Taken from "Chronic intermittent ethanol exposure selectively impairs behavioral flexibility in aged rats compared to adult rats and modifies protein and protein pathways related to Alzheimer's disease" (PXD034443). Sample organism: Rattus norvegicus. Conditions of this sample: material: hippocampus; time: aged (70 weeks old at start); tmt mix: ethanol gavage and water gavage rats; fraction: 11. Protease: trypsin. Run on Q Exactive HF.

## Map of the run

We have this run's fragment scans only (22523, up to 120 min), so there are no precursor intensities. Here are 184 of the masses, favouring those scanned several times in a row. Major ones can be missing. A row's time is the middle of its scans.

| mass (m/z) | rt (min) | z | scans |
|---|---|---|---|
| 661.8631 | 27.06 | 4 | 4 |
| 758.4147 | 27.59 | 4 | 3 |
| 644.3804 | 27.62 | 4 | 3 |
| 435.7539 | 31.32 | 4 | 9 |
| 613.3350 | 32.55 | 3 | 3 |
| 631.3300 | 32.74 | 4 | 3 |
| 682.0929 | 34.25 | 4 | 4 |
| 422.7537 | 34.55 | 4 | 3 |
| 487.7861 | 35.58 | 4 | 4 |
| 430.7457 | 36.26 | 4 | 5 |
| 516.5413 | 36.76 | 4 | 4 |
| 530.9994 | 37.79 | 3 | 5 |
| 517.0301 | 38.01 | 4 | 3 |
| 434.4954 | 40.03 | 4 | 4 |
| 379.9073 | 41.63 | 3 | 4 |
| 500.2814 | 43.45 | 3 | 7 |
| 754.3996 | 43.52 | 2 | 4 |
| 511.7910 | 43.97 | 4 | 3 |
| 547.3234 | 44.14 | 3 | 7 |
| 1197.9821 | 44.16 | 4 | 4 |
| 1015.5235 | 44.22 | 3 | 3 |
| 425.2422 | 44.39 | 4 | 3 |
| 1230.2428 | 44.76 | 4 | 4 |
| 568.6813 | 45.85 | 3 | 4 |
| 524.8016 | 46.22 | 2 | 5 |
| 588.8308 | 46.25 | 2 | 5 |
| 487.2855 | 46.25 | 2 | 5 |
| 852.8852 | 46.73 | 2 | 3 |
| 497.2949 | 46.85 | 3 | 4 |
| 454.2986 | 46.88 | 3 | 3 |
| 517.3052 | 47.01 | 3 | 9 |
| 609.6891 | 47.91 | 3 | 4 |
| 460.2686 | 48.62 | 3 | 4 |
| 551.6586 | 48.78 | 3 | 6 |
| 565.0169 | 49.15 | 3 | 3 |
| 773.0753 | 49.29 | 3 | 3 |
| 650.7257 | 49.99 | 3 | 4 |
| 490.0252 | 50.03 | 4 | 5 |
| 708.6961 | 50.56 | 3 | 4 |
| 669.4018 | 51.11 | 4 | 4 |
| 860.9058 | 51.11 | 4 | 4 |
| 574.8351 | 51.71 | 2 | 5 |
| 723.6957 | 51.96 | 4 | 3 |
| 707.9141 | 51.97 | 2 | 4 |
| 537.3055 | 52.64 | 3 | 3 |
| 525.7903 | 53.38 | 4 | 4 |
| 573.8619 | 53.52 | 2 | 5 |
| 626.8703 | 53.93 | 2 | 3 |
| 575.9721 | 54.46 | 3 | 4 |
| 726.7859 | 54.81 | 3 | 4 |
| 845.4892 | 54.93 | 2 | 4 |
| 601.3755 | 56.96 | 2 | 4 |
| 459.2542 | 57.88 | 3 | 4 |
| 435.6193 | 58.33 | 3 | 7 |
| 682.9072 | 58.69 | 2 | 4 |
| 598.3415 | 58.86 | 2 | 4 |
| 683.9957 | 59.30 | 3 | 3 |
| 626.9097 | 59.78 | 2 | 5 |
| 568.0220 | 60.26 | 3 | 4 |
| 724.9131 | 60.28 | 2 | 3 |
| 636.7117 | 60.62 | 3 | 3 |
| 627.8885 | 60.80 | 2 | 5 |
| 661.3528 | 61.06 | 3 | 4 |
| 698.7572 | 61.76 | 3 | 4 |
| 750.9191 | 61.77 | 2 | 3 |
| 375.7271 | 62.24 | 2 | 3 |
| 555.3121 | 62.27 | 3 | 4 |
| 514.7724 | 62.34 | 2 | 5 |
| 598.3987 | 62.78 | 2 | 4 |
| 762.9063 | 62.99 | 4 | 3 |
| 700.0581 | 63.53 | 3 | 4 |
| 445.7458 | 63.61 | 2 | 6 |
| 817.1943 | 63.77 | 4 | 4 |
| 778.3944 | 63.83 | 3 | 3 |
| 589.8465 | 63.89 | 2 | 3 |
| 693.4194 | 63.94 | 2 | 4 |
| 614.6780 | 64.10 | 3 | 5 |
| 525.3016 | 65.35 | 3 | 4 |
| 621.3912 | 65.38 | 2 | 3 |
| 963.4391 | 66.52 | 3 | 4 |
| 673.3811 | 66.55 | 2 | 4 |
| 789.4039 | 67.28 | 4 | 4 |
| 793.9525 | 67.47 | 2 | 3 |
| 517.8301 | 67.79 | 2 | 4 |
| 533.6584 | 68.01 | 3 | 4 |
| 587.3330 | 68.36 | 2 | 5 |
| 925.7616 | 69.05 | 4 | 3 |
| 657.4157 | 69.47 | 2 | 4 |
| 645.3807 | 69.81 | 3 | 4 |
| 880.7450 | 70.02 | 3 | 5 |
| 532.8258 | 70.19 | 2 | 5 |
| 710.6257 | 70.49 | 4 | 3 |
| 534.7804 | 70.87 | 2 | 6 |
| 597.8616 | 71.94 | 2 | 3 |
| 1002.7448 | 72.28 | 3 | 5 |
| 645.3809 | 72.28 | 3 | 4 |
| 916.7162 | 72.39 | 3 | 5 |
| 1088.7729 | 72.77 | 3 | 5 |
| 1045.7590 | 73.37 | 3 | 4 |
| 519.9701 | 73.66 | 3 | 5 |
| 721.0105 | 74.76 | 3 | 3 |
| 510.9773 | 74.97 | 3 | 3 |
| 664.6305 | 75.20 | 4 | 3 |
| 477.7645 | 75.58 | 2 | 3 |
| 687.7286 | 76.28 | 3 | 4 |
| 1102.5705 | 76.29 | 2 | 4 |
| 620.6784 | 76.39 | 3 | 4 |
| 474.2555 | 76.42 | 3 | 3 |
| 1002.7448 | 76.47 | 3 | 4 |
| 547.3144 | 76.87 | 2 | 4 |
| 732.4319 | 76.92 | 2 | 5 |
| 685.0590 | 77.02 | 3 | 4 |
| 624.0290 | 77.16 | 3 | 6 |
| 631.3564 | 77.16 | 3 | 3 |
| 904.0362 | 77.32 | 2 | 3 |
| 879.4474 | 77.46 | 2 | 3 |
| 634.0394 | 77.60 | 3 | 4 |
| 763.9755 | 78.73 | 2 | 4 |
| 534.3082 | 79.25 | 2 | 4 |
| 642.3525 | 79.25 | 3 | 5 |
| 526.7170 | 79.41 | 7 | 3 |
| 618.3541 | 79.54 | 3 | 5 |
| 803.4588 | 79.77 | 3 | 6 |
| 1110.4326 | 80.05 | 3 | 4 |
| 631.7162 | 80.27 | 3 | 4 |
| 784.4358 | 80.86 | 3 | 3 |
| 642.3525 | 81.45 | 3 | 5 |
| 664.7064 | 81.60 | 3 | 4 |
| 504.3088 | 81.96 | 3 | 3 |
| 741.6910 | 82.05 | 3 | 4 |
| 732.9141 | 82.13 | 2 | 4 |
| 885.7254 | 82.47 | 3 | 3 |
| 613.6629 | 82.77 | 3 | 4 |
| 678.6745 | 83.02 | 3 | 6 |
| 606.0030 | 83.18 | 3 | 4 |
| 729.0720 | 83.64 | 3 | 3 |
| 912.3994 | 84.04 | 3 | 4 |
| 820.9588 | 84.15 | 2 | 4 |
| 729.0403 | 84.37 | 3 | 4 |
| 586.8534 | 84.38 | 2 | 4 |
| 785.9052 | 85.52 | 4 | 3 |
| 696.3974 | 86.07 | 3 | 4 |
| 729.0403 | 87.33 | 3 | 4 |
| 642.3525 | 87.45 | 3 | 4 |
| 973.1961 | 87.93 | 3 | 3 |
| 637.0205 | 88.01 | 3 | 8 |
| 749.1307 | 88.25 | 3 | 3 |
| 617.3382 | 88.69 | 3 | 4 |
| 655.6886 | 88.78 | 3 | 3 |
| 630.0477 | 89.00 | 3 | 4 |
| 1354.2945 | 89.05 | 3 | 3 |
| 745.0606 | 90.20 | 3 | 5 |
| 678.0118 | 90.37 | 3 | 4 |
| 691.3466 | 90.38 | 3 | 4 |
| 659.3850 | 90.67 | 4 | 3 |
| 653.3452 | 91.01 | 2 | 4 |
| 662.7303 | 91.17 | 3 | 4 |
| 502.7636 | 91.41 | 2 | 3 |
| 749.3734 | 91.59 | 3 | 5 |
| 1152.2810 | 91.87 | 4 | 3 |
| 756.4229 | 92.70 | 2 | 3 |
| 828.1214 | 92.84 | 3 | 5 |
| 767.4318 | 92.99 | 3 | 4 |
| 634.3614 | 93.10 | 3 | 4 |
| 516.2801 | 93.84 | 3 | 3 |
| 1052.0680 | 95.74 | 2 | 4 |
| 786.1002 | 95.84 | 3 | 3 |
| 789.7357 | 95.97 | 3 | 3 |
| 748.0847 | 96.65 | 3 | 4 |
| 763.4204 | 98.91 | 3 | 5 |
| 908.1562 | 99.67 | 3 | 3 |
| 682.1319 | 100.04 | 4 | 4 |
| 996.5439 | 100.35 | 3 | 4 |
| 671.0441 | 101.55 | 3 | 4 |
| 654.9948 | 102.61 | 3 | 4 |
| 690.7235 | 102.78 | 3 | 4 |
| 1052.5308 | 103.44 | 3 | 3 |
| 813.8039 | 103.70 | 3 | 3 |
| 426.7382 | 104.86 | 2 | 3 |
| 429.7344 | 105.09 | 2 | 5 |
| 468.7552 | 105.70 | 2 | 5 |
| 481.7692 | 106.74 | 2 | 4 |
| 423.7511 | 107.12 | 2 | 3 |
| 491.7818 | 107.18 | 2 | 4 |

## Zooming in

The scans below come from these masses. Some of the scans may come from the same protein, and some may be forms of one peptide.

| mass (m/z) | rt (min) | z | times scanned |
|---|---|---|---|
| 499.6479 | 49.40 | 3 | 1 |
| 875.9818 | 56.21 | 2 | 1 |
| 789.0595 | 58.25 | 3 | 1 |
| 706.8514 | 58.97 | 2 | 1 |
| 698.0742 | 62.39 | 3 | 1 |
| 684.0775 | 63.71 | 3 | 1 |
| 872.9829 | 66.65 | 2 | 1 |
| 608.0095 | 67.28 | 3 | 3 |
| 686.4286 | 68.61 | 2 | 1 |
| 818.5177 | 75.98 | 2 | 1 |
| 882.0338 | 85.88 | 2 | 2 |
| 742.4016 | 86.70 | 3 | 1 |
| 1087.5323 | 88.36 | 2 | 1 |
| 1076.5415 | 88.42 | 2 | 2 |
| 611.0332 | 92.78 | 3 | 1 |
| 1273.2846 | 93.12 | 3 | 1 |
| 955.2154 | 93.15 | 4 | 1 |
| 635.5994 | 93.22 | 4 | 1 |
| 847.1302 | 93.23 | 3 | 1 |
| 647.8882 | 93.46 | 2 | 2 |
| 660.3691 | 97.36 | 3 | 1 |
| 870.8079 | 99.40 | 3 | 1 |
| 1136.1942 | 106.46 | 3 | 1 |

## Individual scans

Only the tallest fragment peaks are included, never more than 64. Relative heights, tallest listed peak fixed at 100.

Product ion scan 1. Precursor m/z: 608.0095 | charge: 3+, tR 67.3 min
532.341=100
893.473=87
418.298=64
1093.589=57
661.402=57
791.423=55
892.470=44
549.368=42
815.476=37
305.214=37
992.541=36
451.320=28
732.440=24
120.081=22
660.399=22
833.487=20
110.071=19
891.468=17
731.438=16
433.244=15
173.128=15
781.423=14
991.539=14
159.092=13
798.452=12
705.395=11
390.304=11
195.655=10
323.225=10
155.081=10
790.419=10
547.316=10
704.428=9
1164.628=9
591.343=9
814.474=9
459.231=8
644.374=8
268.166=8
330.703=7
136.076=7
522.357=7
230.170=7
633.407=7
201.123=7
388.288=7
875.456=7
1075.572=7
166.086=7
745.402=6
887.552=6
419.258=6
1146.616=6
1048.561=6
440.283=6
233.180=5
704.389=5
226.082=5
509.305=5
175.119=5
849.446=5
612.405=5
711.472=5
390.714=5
Interpreted peaks: imm. F (120.081) | y1 (166.086) | PGL internal (268.166) | intact tag (305.214) | a1 (390.304) | b1 (418.298) | y4 (433.244) | TSNR internal (459.231) | b2 (532.341) | b3 (660.399) | b4 (731.438) | y7 (790.419) | b5-H2O (814.474) | y8 (891.468)
Best match: [+304.2071]-LNQATVTSNRPGLF (99%)
From: Cytochrome c oxidase subunit 2 (Mt-co2, P00406)

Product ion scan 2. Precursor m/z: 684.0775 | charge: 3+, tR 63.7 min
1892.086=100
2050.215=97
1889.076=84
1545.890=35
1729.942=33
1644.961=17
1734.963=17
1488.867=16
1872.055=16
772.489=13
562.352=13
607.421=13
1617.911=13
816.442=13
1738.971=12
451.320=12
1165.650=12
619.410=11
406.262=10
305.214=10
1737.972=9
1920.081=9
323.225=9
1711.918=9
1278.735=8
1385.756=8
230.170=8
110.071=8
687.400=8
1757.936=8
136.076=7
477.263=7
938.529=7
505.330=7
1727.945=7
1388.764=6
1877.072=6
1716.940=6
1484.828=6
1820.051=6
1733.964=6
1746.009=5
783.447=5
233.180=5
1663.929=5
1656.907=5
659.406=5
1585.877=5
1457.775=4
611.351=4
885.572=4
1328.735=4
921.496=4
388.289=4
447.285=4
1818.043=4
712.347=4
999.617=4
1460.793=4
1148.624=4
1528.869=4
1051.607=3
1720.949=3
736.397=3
Interpreted peaks: intact tag (305.214) | b1 (406.262) | y1 (451.320) | b2 (505.330) | b3 (562.352) | y2 (607.421) | b4 (659.406) | y9-H2O^2 (687.400) | b5 (772.489) | b6 (885.572) | y5-NH3 (921.496) | y5 (938.529) | b7 (999.617) | y6 (1051.607) | y7-NH3 (1148.624) | y7 (1165.650) | y8 (1278.735) | y10 (1488.867) | y11-NH3 (1528.869) | y11 (1545.890) | y12 (1644.961) | prec (2050.215)
Best match: [+304.2071]-TVGPLLNLSEDRK[+304.2071] (99%)
From: B box and SPRY domain-containing protein (Bspry, Q6P6S3)

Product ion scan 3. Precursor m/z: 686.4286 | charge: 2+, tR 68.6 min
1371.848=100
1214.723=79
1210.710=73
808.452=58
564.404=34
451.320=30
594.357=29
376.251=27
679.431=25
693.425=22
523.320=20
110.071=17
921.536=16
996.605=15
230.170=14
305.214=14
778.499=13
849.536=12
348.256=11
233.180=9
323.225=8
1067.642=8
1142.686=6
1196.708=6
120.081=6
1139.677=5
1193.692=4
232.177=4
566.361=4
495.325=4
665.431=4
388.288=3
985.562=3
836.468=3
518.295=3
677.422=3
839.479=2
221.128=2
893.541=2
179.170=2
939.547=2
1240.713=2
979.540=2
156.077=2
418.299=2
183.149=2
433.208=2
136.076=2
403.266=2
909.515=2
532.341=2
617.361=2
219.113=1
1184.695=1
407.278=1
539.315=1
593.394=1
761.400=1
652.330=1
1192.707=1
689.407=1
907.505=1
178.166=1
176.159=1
Interpreted peaks: imm. F (120.081) | FA internal (219.113) | intact tag (305.214) | a1 (348.256) | b1 (376.251) | FAVD internal (433.208) | y1 (451.320) | a2 (495.325) | b2 (523.320) | y2 (564.404) | a3 (566.361) | b3 (594.357) | a4 (665.431) | prec-H2O^2 (677.422) | y3 (679.431) | b4 (693.425) | y4 (778.499) | b5 (808.452) | y5 (849.536) | a6 (893.541) | b6 (921.536) | y6 (996.605) | prec (1371.848)
Best match: [+304.2071]-AFAVDIK[+304.2071] (99%)
From: Src homology 2 domain containing F (Shf, F1M4K0)

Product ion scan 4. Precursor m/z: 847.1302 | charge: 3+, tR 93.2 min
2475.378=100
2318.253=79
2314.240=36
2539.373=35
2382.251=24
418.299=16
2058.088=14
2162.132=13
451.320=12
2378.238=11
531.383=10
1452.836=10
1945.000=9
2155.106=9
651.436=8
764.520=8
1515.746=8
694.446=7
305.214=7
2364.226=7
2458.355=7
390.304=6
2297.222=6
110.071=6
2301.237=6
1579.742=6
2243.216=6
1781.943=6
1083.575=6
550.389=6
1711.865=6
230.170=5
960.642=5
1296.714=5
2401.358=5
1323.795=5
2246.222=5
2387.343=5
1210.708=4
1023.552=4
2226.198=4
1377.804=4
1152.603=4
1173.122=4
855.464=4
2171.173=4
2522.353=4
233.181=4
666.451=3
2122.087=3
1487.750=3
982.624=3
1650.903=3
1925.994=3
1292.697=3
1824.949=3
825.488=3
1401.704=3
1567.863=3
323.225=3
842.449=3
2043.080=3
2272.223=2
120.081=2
Interpreted peaks: none made
Best match: unknown

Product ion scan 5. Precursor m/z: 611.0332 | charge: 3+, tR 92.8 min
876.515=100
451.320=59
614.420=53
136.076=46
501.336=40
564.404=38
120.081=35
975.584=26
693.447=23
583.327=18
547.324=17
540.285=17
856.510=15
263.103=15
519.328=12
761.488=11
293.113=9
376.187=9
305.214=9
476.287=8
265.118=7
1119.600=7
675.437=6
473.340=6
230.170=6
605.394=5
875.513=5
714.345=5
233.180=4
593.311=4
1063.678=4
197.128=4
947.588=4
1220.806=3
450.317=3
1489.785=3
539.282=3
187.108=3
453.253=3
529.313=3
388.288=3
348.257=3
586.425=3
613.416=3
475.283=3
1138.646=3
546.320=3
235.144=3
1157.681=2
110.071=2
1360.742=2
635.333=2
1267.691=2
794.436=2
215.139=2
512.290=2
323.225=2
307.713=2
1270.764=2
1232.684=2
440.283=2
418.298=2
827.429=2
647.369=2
Interpreted peaks: imm. F (120.081) | imm. Y (136.076) | FD internal (263.103) | YE-CO internal (265.118) | YE internal (293.113) | intact tag (305.214) | LFD internal (376.187) | y1 (451.320) | a2 (473.340) | b2 (501.336) | y2 (564.404) | a3 (586.425) | b3 (614.420) | y3-H2O (675.437) | y3 (693.447) | b4 (761.488) | y4 (856.510) | b5 (876.515) | a6 (947.588) | b6 (975.584) | b7 (1138.646) | b8 (1267.691)
Best match: [+304.2071]-PVLFDVYEIK[+304.2071] (99%)
From: Annexin (Anxa11, F7FLB7)

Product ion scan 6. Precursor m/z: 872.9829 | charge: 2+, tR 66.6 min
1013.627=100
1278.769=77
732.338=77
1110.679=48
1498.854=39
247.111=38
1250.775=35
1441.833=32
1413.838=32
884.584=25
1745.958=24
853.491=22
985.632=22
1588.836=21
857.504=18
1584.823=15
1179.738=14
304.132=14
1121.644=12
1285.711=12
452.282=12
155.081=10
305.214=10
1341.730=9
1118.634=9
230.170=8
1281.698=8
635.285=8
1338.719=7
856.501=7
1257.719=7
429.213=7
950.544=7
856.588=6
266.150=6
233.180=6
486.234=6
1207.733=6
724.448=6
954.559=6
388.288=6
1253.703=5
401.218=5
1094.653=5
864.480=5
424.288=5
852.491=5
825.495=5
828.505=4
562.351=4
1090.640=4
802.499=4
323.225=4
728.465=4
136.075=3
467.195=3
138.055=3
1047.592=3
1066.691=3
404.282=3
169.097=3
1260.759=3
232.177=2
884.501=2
Interpreted peaks: imm. Y (136.075) | GP internal (155.081) | PA internal (169.097) | y2 (247.111) | PPA internal (266.150) | y3 (304.132) | intact tag (305.214) | a1 (424.288) | PPAY internal (429.213) | b1 (452.282) | y4 (467.195) | PPAYG internal (486.234) | K[+304.2071]E internal (562.351) | y6 (635.285) | y7 (732.338) | a2 (856.588) | b2 (884.584) | a3 (985.632) | b3 (1013.627) | b4 (1110.679) | a5 (1179.738) | b5 (1207.733) | a6 (1250.775) | b6-H2O (1260.759) | b6 (1278.769) | a7 (1413.838) | b7 (1441.833) | b8 (1498.854)
Best match: [+304.2071]-FK[+304.2071]EPPAYGPM (99%)
From: Protein phosphatase 3 catalytic subunit alpha (Ppp3ca, P63329)

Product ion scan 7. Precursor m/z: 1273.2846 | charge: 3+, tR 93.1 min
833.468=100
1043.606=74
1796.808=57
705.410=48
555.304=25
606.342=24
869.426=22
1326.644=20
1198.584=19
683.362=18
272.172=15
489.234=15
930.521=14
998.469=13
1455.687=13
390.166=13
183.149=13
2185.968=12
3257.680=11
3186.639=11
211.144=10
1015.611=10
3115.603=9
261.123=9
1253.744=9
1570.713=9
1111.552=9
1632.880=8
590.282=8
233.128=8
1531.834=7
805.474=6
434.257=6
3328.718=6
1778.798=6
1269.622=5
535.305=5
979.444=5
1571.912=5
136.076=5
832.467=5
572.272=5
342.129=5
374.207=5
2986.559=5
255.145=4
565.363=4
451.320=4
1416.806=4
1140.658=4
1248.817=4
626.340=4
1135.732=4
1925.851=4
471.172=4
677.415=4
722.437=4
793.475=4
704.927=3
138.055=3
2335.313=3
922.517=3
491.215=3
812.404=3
Interpreted peaks: imm. Y (136.076) | PL-CO internal (183.149) | PL internal (211.144) | PY-CO internal (233.128) | y2-NH3 (255.145) | PY internal (261.123) | y2 (272.172) | PED internal (342.129) | PLY internal (374.207) | PYE internal (390.166) | b1 (434.257) | EPED internal (471.172) | PLYD internal (489.234) | TPYE internal (491.215) | b2 (535.305) | y4 (555.304) | PLYDT internal (590.282) | b3 (606.342) | y5 (626.340) | a4 (677.415) | y6 (683.362) | b4 (705.410) | a5 (805.474) | y7 (812.404) | b5 (833.468) | y8 (869.426) | b6 (930.521) | y9 (998.469) | a7 (1015.611) | b7 (1043.606) | y10 (1111.552) | b8 (1140.658) | y11 (1198.584) | b9 (1253.744) | y12 (1269.622) | y13 (1326.644) | b10 (1416.806) | y14 (1455.687) | b11 (1531.834) | y15 (1570.713) | b12 (1632.880) | y17-H2O (1778.798) | y17 (1796.808) | y18 (1925.851) | y20 (2185.968)
Best match: [+304.2071]-ETAVQPLPLYDTPYEPEDEGASLEGEGAPWPR (99%)
From: Src homology 2 domain containing F (Shf, F1M4K0)

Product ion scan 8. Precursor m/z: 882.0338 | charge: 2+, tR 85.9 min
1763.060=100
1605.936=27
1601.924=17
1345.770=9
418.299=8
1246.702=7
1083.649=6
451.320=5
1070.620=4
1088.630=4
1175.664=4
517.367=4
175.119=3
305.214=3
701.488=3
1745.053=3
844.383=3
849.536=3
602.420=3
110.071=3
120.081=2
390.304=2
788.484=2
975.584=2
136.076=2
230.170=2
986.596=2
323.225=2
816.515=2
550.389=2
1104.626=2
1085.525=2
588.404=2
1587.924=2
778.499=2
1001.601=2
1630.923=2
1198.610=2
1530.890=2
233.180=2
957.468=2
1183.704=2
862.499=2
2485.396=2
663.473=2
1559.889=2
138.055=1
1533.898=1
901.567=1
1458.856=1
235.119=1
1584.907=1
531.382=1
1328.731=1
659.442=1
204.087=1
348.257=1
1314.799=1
Interpreted peaks: y1 (175.119) | intact tag (305.214) | a1 (390.304) | b1 (418.299) | b2 (517.367) | b3 (588.404) | b4 (659.442) | b5 (788.484) | y8 (862.499) | b6 (901.567) | y9 (975.584) | y10 (1104.626) | y11 (1175.664) | y12 (1246.702) | y13-NH3 (1328.731) | y13 (1345.770) | prec (1763.060)
Best match: [+304.2071]-LVAAELTSSSVLIR (99%)
From: Leucine-rich repeat and fibronectin type III domain-containing protein 1 (Lrfn1, P0C7J6)

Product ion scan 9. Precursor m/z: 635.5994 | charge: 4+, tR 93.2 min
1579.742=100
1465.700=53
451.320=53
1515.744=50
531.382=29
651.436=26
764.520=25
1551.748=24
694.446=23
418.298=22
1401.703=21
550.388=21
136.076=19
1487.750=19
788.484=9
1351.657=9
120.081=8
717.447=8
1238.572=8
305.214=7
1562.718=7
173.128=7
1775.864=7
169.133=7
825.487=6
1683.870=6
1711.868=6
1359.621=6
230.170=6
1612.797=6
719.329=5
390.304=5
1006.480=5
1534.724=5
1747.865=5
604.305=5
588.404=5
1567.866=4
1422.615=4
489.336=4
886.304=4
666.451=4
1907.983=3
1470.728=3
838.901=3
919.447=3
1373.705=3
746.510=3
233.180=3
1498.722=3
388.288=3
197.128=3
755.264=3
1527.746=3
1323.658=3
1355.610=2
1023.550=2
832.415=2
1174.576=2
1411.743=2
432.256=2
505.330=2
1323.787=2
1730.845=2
Interpreted peaks: imm. Y (136.076) | PV-CO internal (169.133) | PV internal (197.128) | intact tag (305.214) | a1 (390.304) | b1 (418.298) | y1 (451.320) | b2 (531.382) | y2 (550.388) | y3 (651.436) | a3 (666.451) | b3 (694.446) | y4-H2O (746.510) | y4 (764.520) | b4 (825.487) | b6-CH4SO (1023.550) | b7-CH4SO (1174.576) | b7 (1238.572) | a8 (1323.658) | b8 (1351.657) | b9-CH4SO (1401.703) | b9 (1465.700) | b10-CH4SO (1515.744) | a10 (1551.748) | b10-NH3 (1562.718) | y11 (1567.866) | b10 (1579.742) | b11-CH4SO (1612.797) | b12-CH4SO (1711.868) | a12 (1747.865) | b12 (1775.864)
Best match: [+304.2071]-ILYMM[+15.9949]DEINNPVLTVK[+304.2071], carrying a sodium ion in place of a proton (+21.982 Da) at an undetermined site (85%)
From: Cytochrome c oxidase subunit 2 (Mt-co2, P00406)

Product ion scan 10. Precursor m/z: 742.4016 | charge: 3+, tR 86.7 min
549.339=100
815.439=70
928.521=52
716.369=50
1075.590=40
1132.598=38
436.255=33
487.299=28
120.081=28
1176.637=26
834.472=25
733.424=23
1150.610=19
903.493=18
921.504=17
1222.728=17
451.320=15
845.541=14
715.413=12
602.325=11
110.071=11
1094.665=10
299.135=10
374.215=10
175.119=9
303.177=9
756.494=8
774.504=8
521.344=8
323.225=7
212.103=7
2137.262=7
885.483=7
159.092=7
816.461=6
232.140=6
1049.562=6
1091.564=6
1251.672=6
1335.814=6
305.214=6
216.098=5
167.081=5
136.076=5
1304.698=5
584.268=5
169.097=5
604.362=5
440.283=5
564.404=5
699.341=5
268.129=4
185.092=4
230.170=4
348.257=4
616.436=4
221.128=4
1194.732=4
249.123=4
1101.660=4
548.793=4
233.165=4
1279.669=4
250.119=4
Interpreted peaks: imm. F (120.081) | PS-H2O internal (167.081) | y1 (175.119) | PS internal (185.092) | SQ internal (216.098) | TF-CO internal (221.128) | y2 (232.140) | TF internal (249.123) | y3 (303.177) | intact tag (305.214) | y4 (374.215) | b1 (436.255) | y5 (487.299) | a2 (521.344) | b2 (549.339) | y6 (602.325) | y7-NH3 (699.341) | b4-H2O (715.413) | y7 (716.369) | b4 (733.424) | y8 (815.439) | b5-H2O (816.461) | b5 (834.472) | b6-H2O (903.493) | b6 (921.504) | y9 (928.521) | b7 (1049.562) | y10 (1075.590) | b8-H2O (1132.598) | b8 (1150.610) | y11 (1176.637) | b9-H2O (1279.669) | y12 (1304.698)
Best match: [+304.2071]-MIPSTSQTFLVNDLAAGR (99%)
From: Leucine-rich repeat and fibronectin type III domain-containing protein 1 (Lrfn1, P0C7J6)

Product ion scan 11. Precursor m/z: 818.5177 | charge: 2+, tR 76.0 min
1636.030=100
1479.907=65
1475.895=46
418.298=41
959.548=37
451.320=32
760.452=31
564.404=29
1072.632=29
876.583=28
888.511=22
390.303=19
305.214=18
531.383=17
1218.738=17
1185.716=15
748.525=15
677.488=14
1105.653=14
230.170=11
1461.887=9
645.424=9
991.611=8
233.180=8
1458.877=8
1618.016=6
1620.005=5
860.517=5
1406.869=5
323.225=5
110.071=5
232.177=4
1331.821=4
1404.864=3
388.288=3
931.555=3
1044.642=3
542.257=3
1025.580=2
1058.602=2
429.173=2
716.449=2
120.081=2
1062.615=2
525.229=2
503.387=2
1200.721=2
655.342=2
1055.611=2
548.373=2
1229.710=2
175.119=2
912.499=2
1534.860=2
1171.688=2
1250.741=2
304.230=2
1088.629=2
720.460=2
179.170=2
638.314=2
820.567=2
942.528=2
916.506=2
Interpreted peaks: intact tag (305.214) | a1 (390.303) | b1 (418.298) | y1 (451.320) | a2 (503.387) | b2 (531.383) | y2 (564.404) | b3 (645.424) | y3 (677.488) | y4 (748.525) | b4 (760.452) | a6 (860.517) | y6 (876.583) | b6 (888.511) | a7 (931.555) | b7-NH3 (942.528) | b7 (959.548) | y7 (991.611) | a8 (1044.642) | b8-NH3 (1055.611) | b8 (1072.632) | y8-NH3 (1088.629) | y8 (1105.653) | b9 (1185.716) | y9-H2O (1200.721) | y9 (1218.738) | prec (1636.030)
Best match: [+304.2071]-IINDGAAILK[+304.2071] (99%)
From: a variant or close relative of Protein phosphatase 3 catalytic subunit alpha (Ppp3ca, P63329)

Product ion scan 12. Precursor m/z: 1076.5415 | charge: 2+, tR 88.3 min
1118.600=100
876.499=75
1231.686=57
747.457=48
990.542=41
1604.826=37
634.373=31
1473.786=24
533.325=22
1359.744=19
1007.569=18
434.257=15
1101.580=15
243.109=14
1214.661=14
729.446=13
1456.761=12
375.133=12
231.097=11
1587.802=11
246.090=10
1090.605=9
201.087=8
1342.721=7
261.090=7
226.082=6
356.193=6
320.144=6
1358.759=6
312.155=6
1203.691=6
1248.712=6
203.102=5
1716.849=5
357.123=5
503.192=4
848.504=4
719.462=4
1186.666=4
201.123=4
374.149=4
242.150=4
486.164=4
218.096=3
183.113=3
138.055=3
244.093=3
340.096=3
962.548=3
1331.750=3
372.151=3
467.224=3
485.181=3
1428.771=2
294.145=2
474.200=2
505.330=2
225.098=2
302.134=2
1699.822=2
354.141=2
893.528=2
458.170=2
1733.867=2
Interpreted peaks: VT-H2O internal (183.113) | y2-H2O (201.087) | VT internal (201.123) | TE-CO internal (203.102) | NM-CO internal (218.096) | EN-H2O internal (226.082) | TE internal (231.097) | QL internal (242.150) | NQ internal (243.109) | EN internal (244.093) | NM internal (246.090) | ME internal (261.090) | y3-H2O (302.134) | y3 (320.144) | ENQ-H2O internal (354.141) | NQL internal (356.193) | NME-H2O internal (357.123) | ENQ internal (372.151) | QNM internal (374.149) | NME internal (375.133) | b1 (434.257) | NMEV internal (474.200) | QNME internal (503.192) | a2 (505.330) | b2 (533.325) | b3 (634.373) | a4 (719.462) | b4-H2O (729.446) | b4 (747.457) | a5 (848.504) | b5 (876.499) | a6 (962.548) | b6 (990.542) | a7 (1090.605) | b7-NH3 (1101.580) | b7 (1118.600) | a8 (1203.691) | b8-NH3 (1214.661) | b8 (1231.686) | a9 (1331.750) | b9-NH3 (1342.721) | b9 (1359.744) | b10-NH3 (1456.761) | b10 (1473.786) | b11-NH3 (1587.802) | b11 (1604.826) | b12-NH3 (1716.849) | b12 (1733.867)
Best match: [+304.2071]-EVTLENQLQNMEVTEA (99%)
From: Serine--tRNA ligase, cytoplasmic (Sars1, Q6P799)

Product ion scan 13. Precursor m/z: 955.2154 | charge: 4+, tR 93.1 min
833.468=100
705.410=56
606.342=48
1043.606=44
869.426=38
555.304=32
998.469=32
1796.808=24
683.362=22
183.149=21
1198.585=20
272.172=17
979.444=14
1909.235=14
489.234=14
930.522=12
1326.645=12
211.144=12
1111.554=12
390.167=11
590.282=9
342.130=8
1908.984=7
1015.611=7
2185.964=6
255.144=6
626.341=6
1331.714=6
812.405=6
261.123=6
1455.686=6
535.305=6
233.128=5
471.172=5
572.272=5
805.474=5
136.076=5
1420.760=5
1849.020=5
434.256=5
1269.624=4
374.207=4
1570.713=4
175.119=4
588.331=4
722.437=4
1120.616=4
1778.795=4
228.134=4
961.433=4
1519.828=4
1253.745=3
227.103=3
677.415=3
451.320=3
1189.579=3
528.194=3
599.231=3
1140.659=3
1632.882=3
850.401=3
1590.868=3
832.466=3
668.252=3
The same neutral mass as scan 7, at another charge and at about the same time. Recurring here: that scan's y10, y11, y12, y13, y14, y15, y17 and y20.
Interpreted peaks: imm. Y (136.076) | y1 (175.119) | PL-CO internal (183.149) | PL internal (211.144) | EP internal (227.103) | VQ internal (228.134) | PY-CO internal (233.128) | y2-NH3 (255.144) | PY internal (261.123) | y2 (272.172) | PED internal (342.130) | PLY internal (374.207) | PYE internal (390.167) | b1 (434.256) | EPED internal (471.172) | PLYD internal (489.234) | PEDEG internal (528.194) | b2 (535.305) | y4 (555.304) | b3-H2O (588.331) | PLYDT internal (590.282) | PEDEGA internal (599.231) | b3 (606.342) | y5 (626.341) | a4 (677.415) | y6 (683.362) | b4 (705.410) | a5 (805.474) | y7 (812.405) | b5 (833.468) | y8 (869.426) | b6 (930.522) | y9 (998.469) | a7 (1015.611) | b7 (1043.606) | y10 (1111.554) | b8 (1140.659) | y11 (1198.585) | b9 (1253.745) | y12 (1269.624) | y13 (1326.645) | y14 (1455.686) | y15 (1570.713) | b12 (1632.882) | y17-H2O (1778.795) | y17 (1796.808) | y20 (2185.964)
Best match: [+304.2071]-ETAVQPLPLYDTPYEPEDEGASLEGEGAPWPR (99%)
From: Src homology 2 domain containing F (Shf, F1M4K0)

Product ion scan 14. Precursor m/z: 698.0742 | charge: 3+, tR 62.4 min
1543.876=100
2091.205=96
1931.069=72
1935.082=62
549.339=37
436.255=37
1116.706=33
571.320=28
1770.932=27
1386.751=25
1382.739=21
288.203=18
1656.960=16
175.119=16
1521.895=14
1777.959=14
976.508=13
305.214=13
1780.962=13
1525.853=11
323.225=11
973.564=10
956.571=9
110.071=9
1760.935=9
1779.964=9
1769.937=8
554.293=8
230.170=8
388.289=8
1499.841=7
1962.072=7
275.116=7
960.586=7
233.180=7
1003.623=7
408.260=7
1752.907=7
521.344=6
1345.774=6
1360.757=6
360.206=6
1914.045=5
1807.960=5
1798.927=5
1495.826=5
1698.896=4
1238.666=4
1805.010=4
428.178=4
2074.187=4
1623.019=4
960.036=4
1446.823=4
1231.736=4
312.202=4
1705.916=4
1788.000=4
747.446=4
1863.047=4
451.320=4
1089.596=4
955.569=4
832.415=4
Interpreted peaks: y1 (175.119) | y2 (288.203) | intact tag (305.214) | a1 (408.260) | PTND internal (428.178) | b1 (436.255) | a2 (521.344) | b2 (549.339) | y5-NH3 (554.293) | y5 (571.320) | b4 (747.446) | PTNDLK[+304.2071] internal (973.564) | b6 (976.508) | y6 (1003.623) | b7 (1089.596) | y7 (1116.706) | y8 (1231.736) | y9 (1345.774) | y10 (1446.823) | b8 (1521.895) | y11-H2O (1525.853) | y11 (1543.876) | y12 (1656.960) | b11-NH3 (1788.000) | b11 (1805.010)
Best match: [+304.2071]-MIPTNDLK[+304.2071]PGELR (99%)
From: Cytochrome c oxidase subunit 2 (Mt-co2, P00406)

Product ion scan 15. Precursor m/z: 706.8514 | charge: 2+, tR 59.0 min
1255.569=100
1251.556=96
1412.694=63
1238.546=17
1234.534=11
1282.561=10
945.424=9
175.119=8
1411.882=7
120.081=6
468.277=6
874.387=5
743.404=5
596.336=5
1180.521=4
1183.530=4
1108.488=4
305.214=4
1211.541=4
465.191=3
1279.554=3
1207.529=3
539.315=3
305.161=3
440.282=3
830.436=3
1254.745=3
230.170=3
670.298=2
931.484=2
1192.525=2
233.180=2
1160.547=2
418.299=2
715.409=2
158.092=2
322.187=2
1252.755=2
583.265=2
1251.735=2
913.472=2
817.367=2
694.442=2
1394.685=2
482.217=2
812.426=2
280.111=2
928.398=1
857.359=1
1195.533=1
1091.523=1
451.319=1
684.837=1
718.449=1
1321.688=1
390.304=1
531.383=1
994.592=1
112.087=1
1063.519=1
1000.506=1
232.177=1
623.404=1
Interpreted peaks: imm. R-NH3 (112.087) | imm. F (120.081) | y1-NH3 (158.092) | y1 (175.119) | y2-NH3 (305.161) | intact tag (305.214) | y2 (322.187) | a1 (440.282) | y3-NH3 (465.191) | b1 (468.277) | y3 (482.217) | b2 (539.315) | y4 (583.265) | b3 (596.336) | y5 (670.298) | a4 (715.409) | b4 (743.404) | b5-H2O (812.426) | y6 (817.367) | b5 (830.436) | y7-NH3 (857.359) | y7 (874.387) | b6-H2O (913.472) | y8-NH3 (928.398) | b6 (931.484) | y8 (945.424) | a7 (1063.519) | b7 (1091.523) | prec (1412.694)
Best match: [+304.2071]-YAGFSTC[+57.0215]FR (99%)
From: Serine--tRNA ligase, cytoplasmic (Sars1, Q6P799)

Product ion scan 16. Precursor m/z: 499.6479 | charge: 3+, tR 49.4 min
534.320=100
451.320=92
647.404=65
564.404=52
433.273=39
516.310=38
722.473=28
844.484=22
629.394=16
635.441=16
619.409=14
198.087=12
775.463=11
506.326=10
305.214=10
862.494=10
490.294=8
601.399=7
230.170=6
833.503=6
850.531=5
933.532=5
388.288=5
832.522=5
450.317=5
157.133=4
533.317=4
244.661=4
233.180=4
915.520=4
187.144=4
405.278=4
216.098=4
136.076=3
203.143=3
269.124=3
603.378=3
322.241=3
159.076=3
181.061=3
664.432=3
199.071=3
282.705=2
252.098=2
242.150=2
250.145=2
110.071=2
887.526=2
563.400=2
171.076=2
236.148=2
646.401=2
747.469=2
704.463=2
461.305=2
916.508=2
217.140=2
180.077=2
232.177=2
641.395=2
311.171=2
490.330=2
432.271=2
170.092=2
Interpreted peaks: SA internal (159.076) | QS-H2O internal (198.087) | QS internal (216.098) | LQ internal (242.150) | y2^2 (282.705) | intact tag (305.214) | a1 (405.278) | b1 (433.273) | y1 (451.320) | a2 (506.326) | b2-H2O (516.310) | b2 (534.320) | y2 (564.404) | a3 (619.409) | b3-H2O (629.394) | y3 (635.441) | b3 (647.404) | y4-H2O (704.463) | y4 (722.473) | a4 (747.469) | b4 (775.463) | y5-H2O (832.522) | y5-NH3 (833.503) | b5-H2O (844.484) | y5 (850.531) | b5 (862.494) | b6-H2O (915.520) | b6-NH3 (916.508) | b6 (933.532)
Best match: [+304.2071]-QTLQSAIK[+304.2071] (99%)
From: a variant or close relative of Protein phosphatase 3 catalytic subunit alpha (Ppp3ca, P63329)

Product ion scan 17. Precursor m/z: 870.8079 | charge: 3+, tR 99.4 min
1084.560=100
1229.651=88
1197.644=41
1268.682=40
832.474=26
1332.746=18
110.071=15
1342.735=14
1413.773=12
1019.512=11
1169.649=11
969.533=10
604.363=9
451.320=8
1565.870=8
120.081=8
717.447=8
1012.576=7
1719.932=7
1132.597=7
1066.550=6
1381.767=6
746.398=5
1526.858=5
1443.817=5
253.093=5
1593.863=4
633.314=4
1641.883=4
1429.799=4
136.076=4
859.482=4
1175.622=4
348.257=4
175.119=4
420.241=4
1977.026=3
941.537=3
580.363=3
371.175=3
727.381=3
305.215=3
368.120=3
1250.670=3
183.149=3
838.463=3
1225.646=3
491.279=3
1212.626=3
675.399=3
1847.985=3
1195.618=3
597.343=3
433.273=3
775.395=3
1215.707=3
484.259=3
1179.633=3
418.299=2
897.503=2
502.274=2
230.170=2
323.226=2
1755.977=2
Interpreted peaks: imm. H (110.071) | y1 (175.119) | DH internal (253.093) | intact tag (305.215) | DHD internal (368.120) | PLC[+57.0215] internal (371.175) | b1 (420.241) | LPLC[+57.0215] internal (484.259) | b2 (491.279) | y4 (502.274) | PLC[+57.0215]LL internal (597.343) | b3 (604.363) | y5 (633.314) | b4 (717.447) | y6 (746.398) | b5 (832.474) | y7 (859.482) | a6 (941.537) | b6 (969.533) | y8 (1019.512) | b7-H2O (1066.550) | b7 (1084.560) | y9 (1132.597) | a8 (1169.649) | b8-H2O (1179.633) | b8 (1197.644) | y10-NH3 (1212.626) | y10 (1229.651) | b9-H2O (1250.670) | b9 (1268.682) | y11 (1342.735) | b10 (1381.767) | y12 (1413.773) | y13 (1526.858) | y14 (1641.883)
Best match: [+304.2071]-DALLDHDLALPLC[+57.0215]LLMAQQR (99%)
From: THO complex subunit 2 (Thoc2, A0A0G2K8V3)

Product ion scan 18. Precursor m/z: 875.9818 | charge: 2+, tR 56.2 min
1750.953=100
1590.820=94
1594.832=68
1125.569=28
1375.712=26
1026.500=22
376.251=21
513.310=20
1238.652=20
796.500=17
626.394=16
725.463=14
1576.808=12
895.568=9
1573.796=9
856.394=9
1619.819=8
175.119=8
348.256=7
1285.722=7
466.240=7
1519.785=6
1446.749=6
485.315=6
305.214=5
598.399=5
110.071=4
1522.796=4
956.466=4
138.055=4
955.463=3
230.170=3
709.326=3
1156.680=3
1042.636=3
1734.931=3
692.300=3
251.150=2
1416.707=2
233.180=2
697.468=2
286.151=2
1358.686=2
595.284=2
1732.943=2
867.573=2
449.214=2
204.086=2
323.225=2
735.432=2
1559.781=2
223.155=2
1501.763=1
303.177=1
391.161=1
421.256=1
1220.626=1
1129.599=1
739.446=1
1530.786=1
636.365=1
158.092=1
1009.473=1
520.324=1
Interpreted peaks: imm. H (110.071) | y1-NH3 (158.092) | y1 (175.119) | HL-CO internal (223.155) | HL internal (251.150) | y2-NH3 (286.151) | y2 (303.177) | intact tag (305.214) | a1 (348.256) | b1 (376.251) | FNE internal (391.161) | HLVA internal (421.256) | y3-NH3 (449.214) | y3 (466.240) | a2 (485.315) | b2 (513.310) | y4 (595.284) | a3 (598.399) | b3 (626.394) | y5-NH3 (692.300) | a4 (697.468) | y5 (709.326) | b4 (725.463) | b5 (796.500) | y6 (856.394) | a6 (867.573) | b6 (895.568) | y7 (955.463) | y7 isotope (956.466) | y8-NH3 (1009.473) | y8 (1026.500) | b7 (1042.636) | y9 (1125.569) | b8 (1156.680) | y10 (1238.652) | b9 (1285.722) | y11-NH3 (1358.686) | y11 (1375.712) | prec (1750.953)
Best match: [+304.2071]-AHLVAVFNEYQR (99%)
From: Annexin (Anxa11, F7FLB7)

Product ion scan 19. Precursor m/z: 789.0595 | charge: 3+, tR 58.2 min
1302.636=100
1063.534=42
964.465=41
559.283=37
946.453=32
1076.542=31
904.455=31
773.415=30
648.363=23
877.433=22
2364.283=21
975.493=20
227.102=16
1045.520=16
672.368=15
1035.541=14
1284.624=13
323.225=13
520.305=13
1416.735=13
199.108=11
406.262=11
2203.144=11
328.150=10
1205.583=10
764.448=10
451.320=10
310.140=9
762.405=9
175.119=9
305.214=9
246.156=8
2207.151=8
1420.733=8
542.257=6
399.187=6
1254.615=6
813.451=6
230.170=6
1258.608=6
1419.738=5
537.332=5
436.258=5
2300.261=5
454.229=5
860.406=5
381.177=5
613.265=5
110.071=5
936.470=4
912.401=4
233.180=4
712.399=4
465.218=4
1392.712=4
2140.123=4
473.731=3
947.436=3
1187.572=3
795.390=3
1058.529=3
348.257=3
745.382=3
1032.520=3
Interpreted peaks: y1 (175.119) | PE-CO internal (199.108) | PE internal (227.102) | y2 (246.156) | intact tag (305.214) | PET-H2O internal (310.140) | PET internal (328.150) | DSVP internal (399.187) | b1 (406.262) | b2 (520.305) | y5-NH3 (542.257) | y5 (559.283) | b3 (648.363) | y6 (672.368) | b4-NH3 (745.382) | b4 (762.405) | y7 (773.415) | b5-NH3 (860.406) | b5 (877.433) | y8 (904.455) | a6 (936.470) | b6-H2O (946.453) | b6-NH3 (947.436) | b6 (964.465) | y9 (975.493) | a7 (1035.541) | b7-H2O (1045.520) | y10-H2O (1058.529) | b7 (1063.534) | y10 (1076.542) | y11-H2O (1187.572) | y11 (1205.583) | y12-H2O (1284.624) | y12 (1302.636)
Best match: [+304.2071]-TNQNDSVPETAMTLPSEAR (99%)
From: Leucine rich repeat containing 40 (Lrrc40, A0A8I6GL58)

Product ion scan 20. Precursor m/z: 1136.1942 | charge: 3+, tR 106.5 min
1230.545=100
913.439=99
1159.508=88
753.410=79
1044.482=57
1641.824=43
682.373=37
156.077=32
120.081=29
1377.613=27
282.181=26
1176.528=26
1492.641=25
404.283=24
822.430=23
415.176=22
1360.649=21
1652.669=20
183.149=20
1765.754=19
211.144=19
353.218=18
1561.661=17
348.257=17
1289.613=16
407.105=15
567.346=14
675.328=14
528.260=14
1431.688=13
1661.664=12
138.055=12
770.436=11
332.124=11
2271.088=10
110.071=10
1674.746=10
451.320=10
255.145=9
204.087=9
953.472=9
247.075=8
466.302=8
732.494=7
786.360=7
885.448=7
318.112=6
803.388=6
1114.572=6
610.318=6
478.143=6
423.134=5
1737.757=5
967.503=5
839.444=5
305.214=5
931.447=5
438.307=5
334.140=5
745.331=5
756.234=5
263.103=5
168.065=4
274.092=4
Interpreted peaks: imm. H (110.071) | imm. F (120.081) | y1 (156.077) | LP-CO internal (183.149) | LP internal (211.144) | MD internal (247.075) | y2 (255.145) | FD internal (263.103) | PLA internal (282.181) | intact tag (305.214) | MDA internal (318.112) | DAF internal (334.140) | PLAA internal (353.218) | b1 (404.283) | C[+57.0215]MD internal (407.105) | y3 (415.176) | FDC[+57.0215] internal (423.134) | PLAAL internal (466.302) | DAC[+57.0215]M internal (478.143) | y4 (528.260) | b2 (567.346) | y5 (675.328) | b3 (682.373) | b4 (753.410) | y6-NH3 (786.360) | y6 (803.388) | a5 (885.448) | b5 (913.439) | y7 (931.447) | b6 (1044.482) | b7 (1159.508) | y9 (1176.528) | b8 (1230.545) | y10 (1289.613) | y11 (1360.649) | b9 (1377.613) | y12 (1431.688) | b10 (1492.641) | y14 (1641.824) | b11 (1652.669) | a12 (1737.757) | b12 (1765.754)
Best match: [+304.2071]-VYDAC[+57.0215]MDAFDC[+57.0215]LPLAALMNQQFLC[+57.0215]VH (99%)
From: Protein phosphatase 3 catalytic subunit alpha (Ppp3ca, P63329)

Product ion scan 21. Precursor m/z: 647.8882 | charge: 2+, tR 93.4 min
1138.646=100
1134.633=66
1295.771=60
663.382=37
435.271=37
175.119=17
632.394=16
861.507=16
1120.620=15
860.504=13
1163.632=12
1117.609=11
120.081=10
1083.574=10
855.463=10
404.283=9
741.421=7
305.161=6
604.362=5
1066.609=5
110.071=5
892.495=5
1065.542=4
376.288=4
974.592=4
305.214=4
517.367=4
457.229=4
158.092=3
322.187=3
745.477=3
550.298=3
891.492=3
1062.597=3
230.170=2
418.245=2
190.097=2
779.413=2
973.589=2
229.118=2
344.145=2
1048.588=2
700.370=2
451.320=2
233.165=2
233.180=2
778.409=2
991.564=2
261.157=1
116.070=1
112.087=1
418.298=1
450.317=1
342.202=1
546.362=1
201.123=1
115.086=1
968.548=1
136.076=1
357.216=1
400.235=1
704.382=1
Interpreted peaks: imm. R-NH3 (112.087) | imm. F (120.081) | y1-NH3 (158.092) | y1 (175.119) | y2-NH3 (305.161) | intact tag (305.214) | y2 (322.187) | LDL internal (342.202) | DLD internal (344.145) | a1 (376.288) | b1 (404.283) | y3-NH3 (418.245) | y3 (435.271) | LDLD internal (457.229) | b2 (517.367) | y4 (550.298) | b3 (632.394) | y5 (663.382) | b4 (745.477) | y6 (778.409) | b5 (860.504) | y7 (891.492) | b6 (973.589)
Best match: [+304.2071]-VLDLDLFR (99%)
From: Serine--tRNA ligase, cytoplasmic (Sars1, Q6P799)

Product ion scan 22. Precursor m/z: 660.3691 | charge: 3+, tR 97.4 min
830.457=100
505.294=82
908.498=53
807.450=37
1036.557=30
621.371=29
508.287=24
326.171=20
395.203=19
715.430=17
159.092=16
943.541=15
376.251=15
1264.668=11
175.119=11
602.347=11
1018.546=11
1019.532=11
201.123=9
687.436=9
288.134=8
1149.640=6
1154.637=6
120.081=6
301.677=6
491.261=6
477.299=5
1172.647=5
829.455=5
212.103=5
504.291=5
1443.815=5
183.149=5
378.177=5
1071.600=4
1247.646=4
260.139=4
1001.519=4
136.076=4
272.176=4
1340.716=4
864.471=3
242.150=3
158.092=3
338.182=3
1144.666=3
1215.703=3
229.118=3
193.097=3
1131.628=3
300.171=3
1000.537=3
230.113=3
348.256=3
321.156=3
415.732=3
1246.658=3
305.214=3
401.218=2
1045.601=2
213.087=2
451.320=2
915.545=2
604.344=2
Interpreted peaks: imm. Y (136.076) | y1-NH3 (158.092) | imm. W (159.092) | y1 (175.119) | ID-CO internal (201.123) | QT-H2O internal (212.103) | ID internal (229.118) | QT internal (230.113) | IQ internal (242.150) | TW-CO internal (260.139) | WI-CO internal (272.176) | TW internal (288.134) | WI internal (300.171) | intact tag (305.214) | y2-NH3 (321.156) | PID internal (326.171) | y2 (338.182) | a1 (348.256) | b1 (376.251) | y3-NH3 (378.177) | y3 (395.203) | TWI internal (401.218) | a2 (477.299) | y4-NH3 (491.261) | b2 (505.294) | y4 (508.287) | b3 (602.347) | y5-NH3 (604.344) | y5 (621.371) | a4 (687.436) | b4 (715.430) | y6 (807.450) | b5 (830.457) | y7 (908.498) | a6 (915.545) | b6 (943.541) | y8-H2O (1018.546) | y8-NH3 (1019.532) | y8 (1036.557) | b7 (1071.600) | y9-H2O (1131.628) | y9 (1149.640) | b8-H2O (1154.637) | b8 (1172.647) | y10-H2O (1246.658) | y10-NH3 (1247.646) | y10 (1264.668) | b9-H2O (1340.716)
Best match: [+304.2071]-AEPIDIQTWILGYR (99%)
From: Lysophosphatidylglycerol acyltransferase 1 (Lpgat1, F1LTX8)

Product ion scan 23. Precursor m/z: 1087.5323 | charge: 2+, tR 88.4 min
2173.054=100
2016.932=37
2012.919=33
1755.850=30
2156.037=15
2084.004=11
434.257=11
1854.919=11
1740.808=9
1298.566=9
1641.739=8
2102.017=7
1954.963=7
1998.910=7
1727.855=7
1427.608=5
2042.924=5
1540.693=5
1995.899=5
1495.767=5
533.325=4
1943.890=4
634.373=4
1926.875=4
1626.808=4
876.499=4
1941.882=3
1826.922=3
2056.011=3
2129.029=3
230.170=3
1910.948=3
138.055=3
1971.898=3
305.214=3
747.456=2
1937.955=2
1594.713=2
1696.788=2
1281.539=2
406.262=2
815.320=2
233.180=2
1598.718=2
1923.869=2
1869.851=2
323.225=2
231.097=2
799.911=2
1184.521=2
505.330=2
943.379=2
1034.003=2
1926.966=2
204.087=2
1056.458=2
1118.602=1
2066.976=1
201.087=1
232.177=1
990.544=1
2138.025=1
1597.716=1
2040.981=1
Interpreted peaks: none made
Best match: no confident match

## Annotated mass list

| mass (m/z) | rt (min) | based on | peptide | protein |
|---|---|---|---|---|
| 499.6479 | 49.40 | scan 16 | [+304.2071]-QTLQSAIK[+304.2071] | a variant or close relative of Ppp3ca |
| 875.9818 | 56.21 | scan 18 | [+304.2071]-AHLVAVFNEYQR | Anxa11 |
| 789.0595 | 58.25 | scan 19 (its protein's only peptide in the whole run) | [+304.2071]-TNQNDSVPETAMTLPSEAR | Lrrc40 (rests on one peptide) |
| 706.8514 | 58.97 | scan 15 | [+304.2071]-YAGFSTC[+57.0215]FR | Sars1 |
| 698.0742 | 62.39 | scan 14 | [+304.2071]-MIPTNDLK[+304.2071]PGELR | Mt-co2 |
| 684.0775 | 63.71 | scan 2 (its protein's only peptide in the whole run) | [+304.2071]-TVGPLLNLSEDRK[+304.2071] | Bspry (rests on one peptide) |
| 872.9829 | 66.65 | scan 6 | [+304.2071]-FK[+304.2071]EPPAYGPM | Ppp3ca |
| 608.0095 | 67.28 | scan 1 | [+304.2071]-LNQATVTSNRPGLF | Mt-co2 |
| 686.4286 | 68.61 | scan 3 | [+304.2071]-AFAVDIK[+304.2071] | Shf |
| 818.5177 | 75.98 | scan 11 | [+304.2071]-IINDGAAILK[+304.2071] | a variant or close relative of Ppp3ca |
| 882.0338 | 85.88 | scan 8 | [+304.2071]-LVAAELTSSSVLIR | Lrfn1 |
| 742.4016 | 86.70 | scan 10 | [+304.2071]-MIPSTSQTFLVNDLAAGR | Lrfn1 |
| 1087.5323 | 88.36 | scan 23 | no label | - |
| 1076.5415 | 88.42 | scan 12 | [+304.2071]-EVTLENQLQNMEVTEA | Sars1 |
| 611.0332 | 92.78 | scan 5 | [+304.2071]-PVLFDVYEIK[+304.2071] | Anxa11 |
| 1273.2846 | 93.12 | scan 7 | [+304.2071]-ETAVQPLPLYDTPYEPEDEGASLEGEGAPWPR | Shf |
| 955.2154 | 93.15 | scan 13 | [+304.2071]-ETAVQPLPLYDTPYEPEDEGASLEGEGAPWPR | Shf |
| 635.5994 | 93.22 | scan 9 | [+304.2071]-ILYMM[+15.9949]DEINNPVLTVK[+304.2071] + a sodium ion in place of a proton (+21.982 Da) (site open) | Mt-co2 |
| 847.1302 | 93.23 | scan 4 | no label | - |
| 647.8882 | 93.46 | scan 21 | [+304.2071]-VLDLDLFR | Sars1 |
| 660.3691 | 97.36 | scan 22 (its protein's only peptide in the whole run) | [+304.2071]-AEPIDIQTWILGYR | Lpgat1 (rests on one peptide) |
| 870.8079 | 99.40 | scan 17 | [+304.2071]-DALLDHDLALPLC[+57.0215]LLMAQQR | Thoc2 |
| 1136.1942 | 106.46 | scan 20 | [+304.2071]-VYDAC[+57.0215]MDAFDC[+57.0215]LPLAALMNQQFLC[+57.0215]VH | Ppp3ca |

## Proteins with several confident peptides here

- Scans 1, 9 and 14: 3 peptides of Cytochrome c oxidase subunit 2 (Mt-co2, P00406). These scans cover residues 83-98, 122-134 and 179-192 of its 227 residues.
- Scans 3, 7 and 13: 2 peptides of Src homology 2 domain containing F (Shf, F1M4K0). These scans cover residues 216-247 and 276-282 of its 484 residues.
- Scans 5 and 18: 2 peptides of Annexin (Anxa11, F7FLB7). These scans cover residues 374-383 and 490-501 of its 606 residues.
- Scans 6, 11, 16 and 20: 4 peptides of Protein phosphatase 3 catalytic subunit alpha (Ppp3ca, P63329) or of its close relatives.
- Scans 8 and 10: 2 peptides of Leucine-rich repeat and fibronectin type III domain-containing protein 1 (Lrfn1, P0C7J6). These scans cover residues 428-441 and 470-487 of its 766 residues.
- Scans 12, 15 and 21: 3 peptides of Serine--tRNA ligase, cytoplasmic (Sars1, Q6P799). These scans cover residues 2-9, 294-302 and 497-512 of its 512 residues.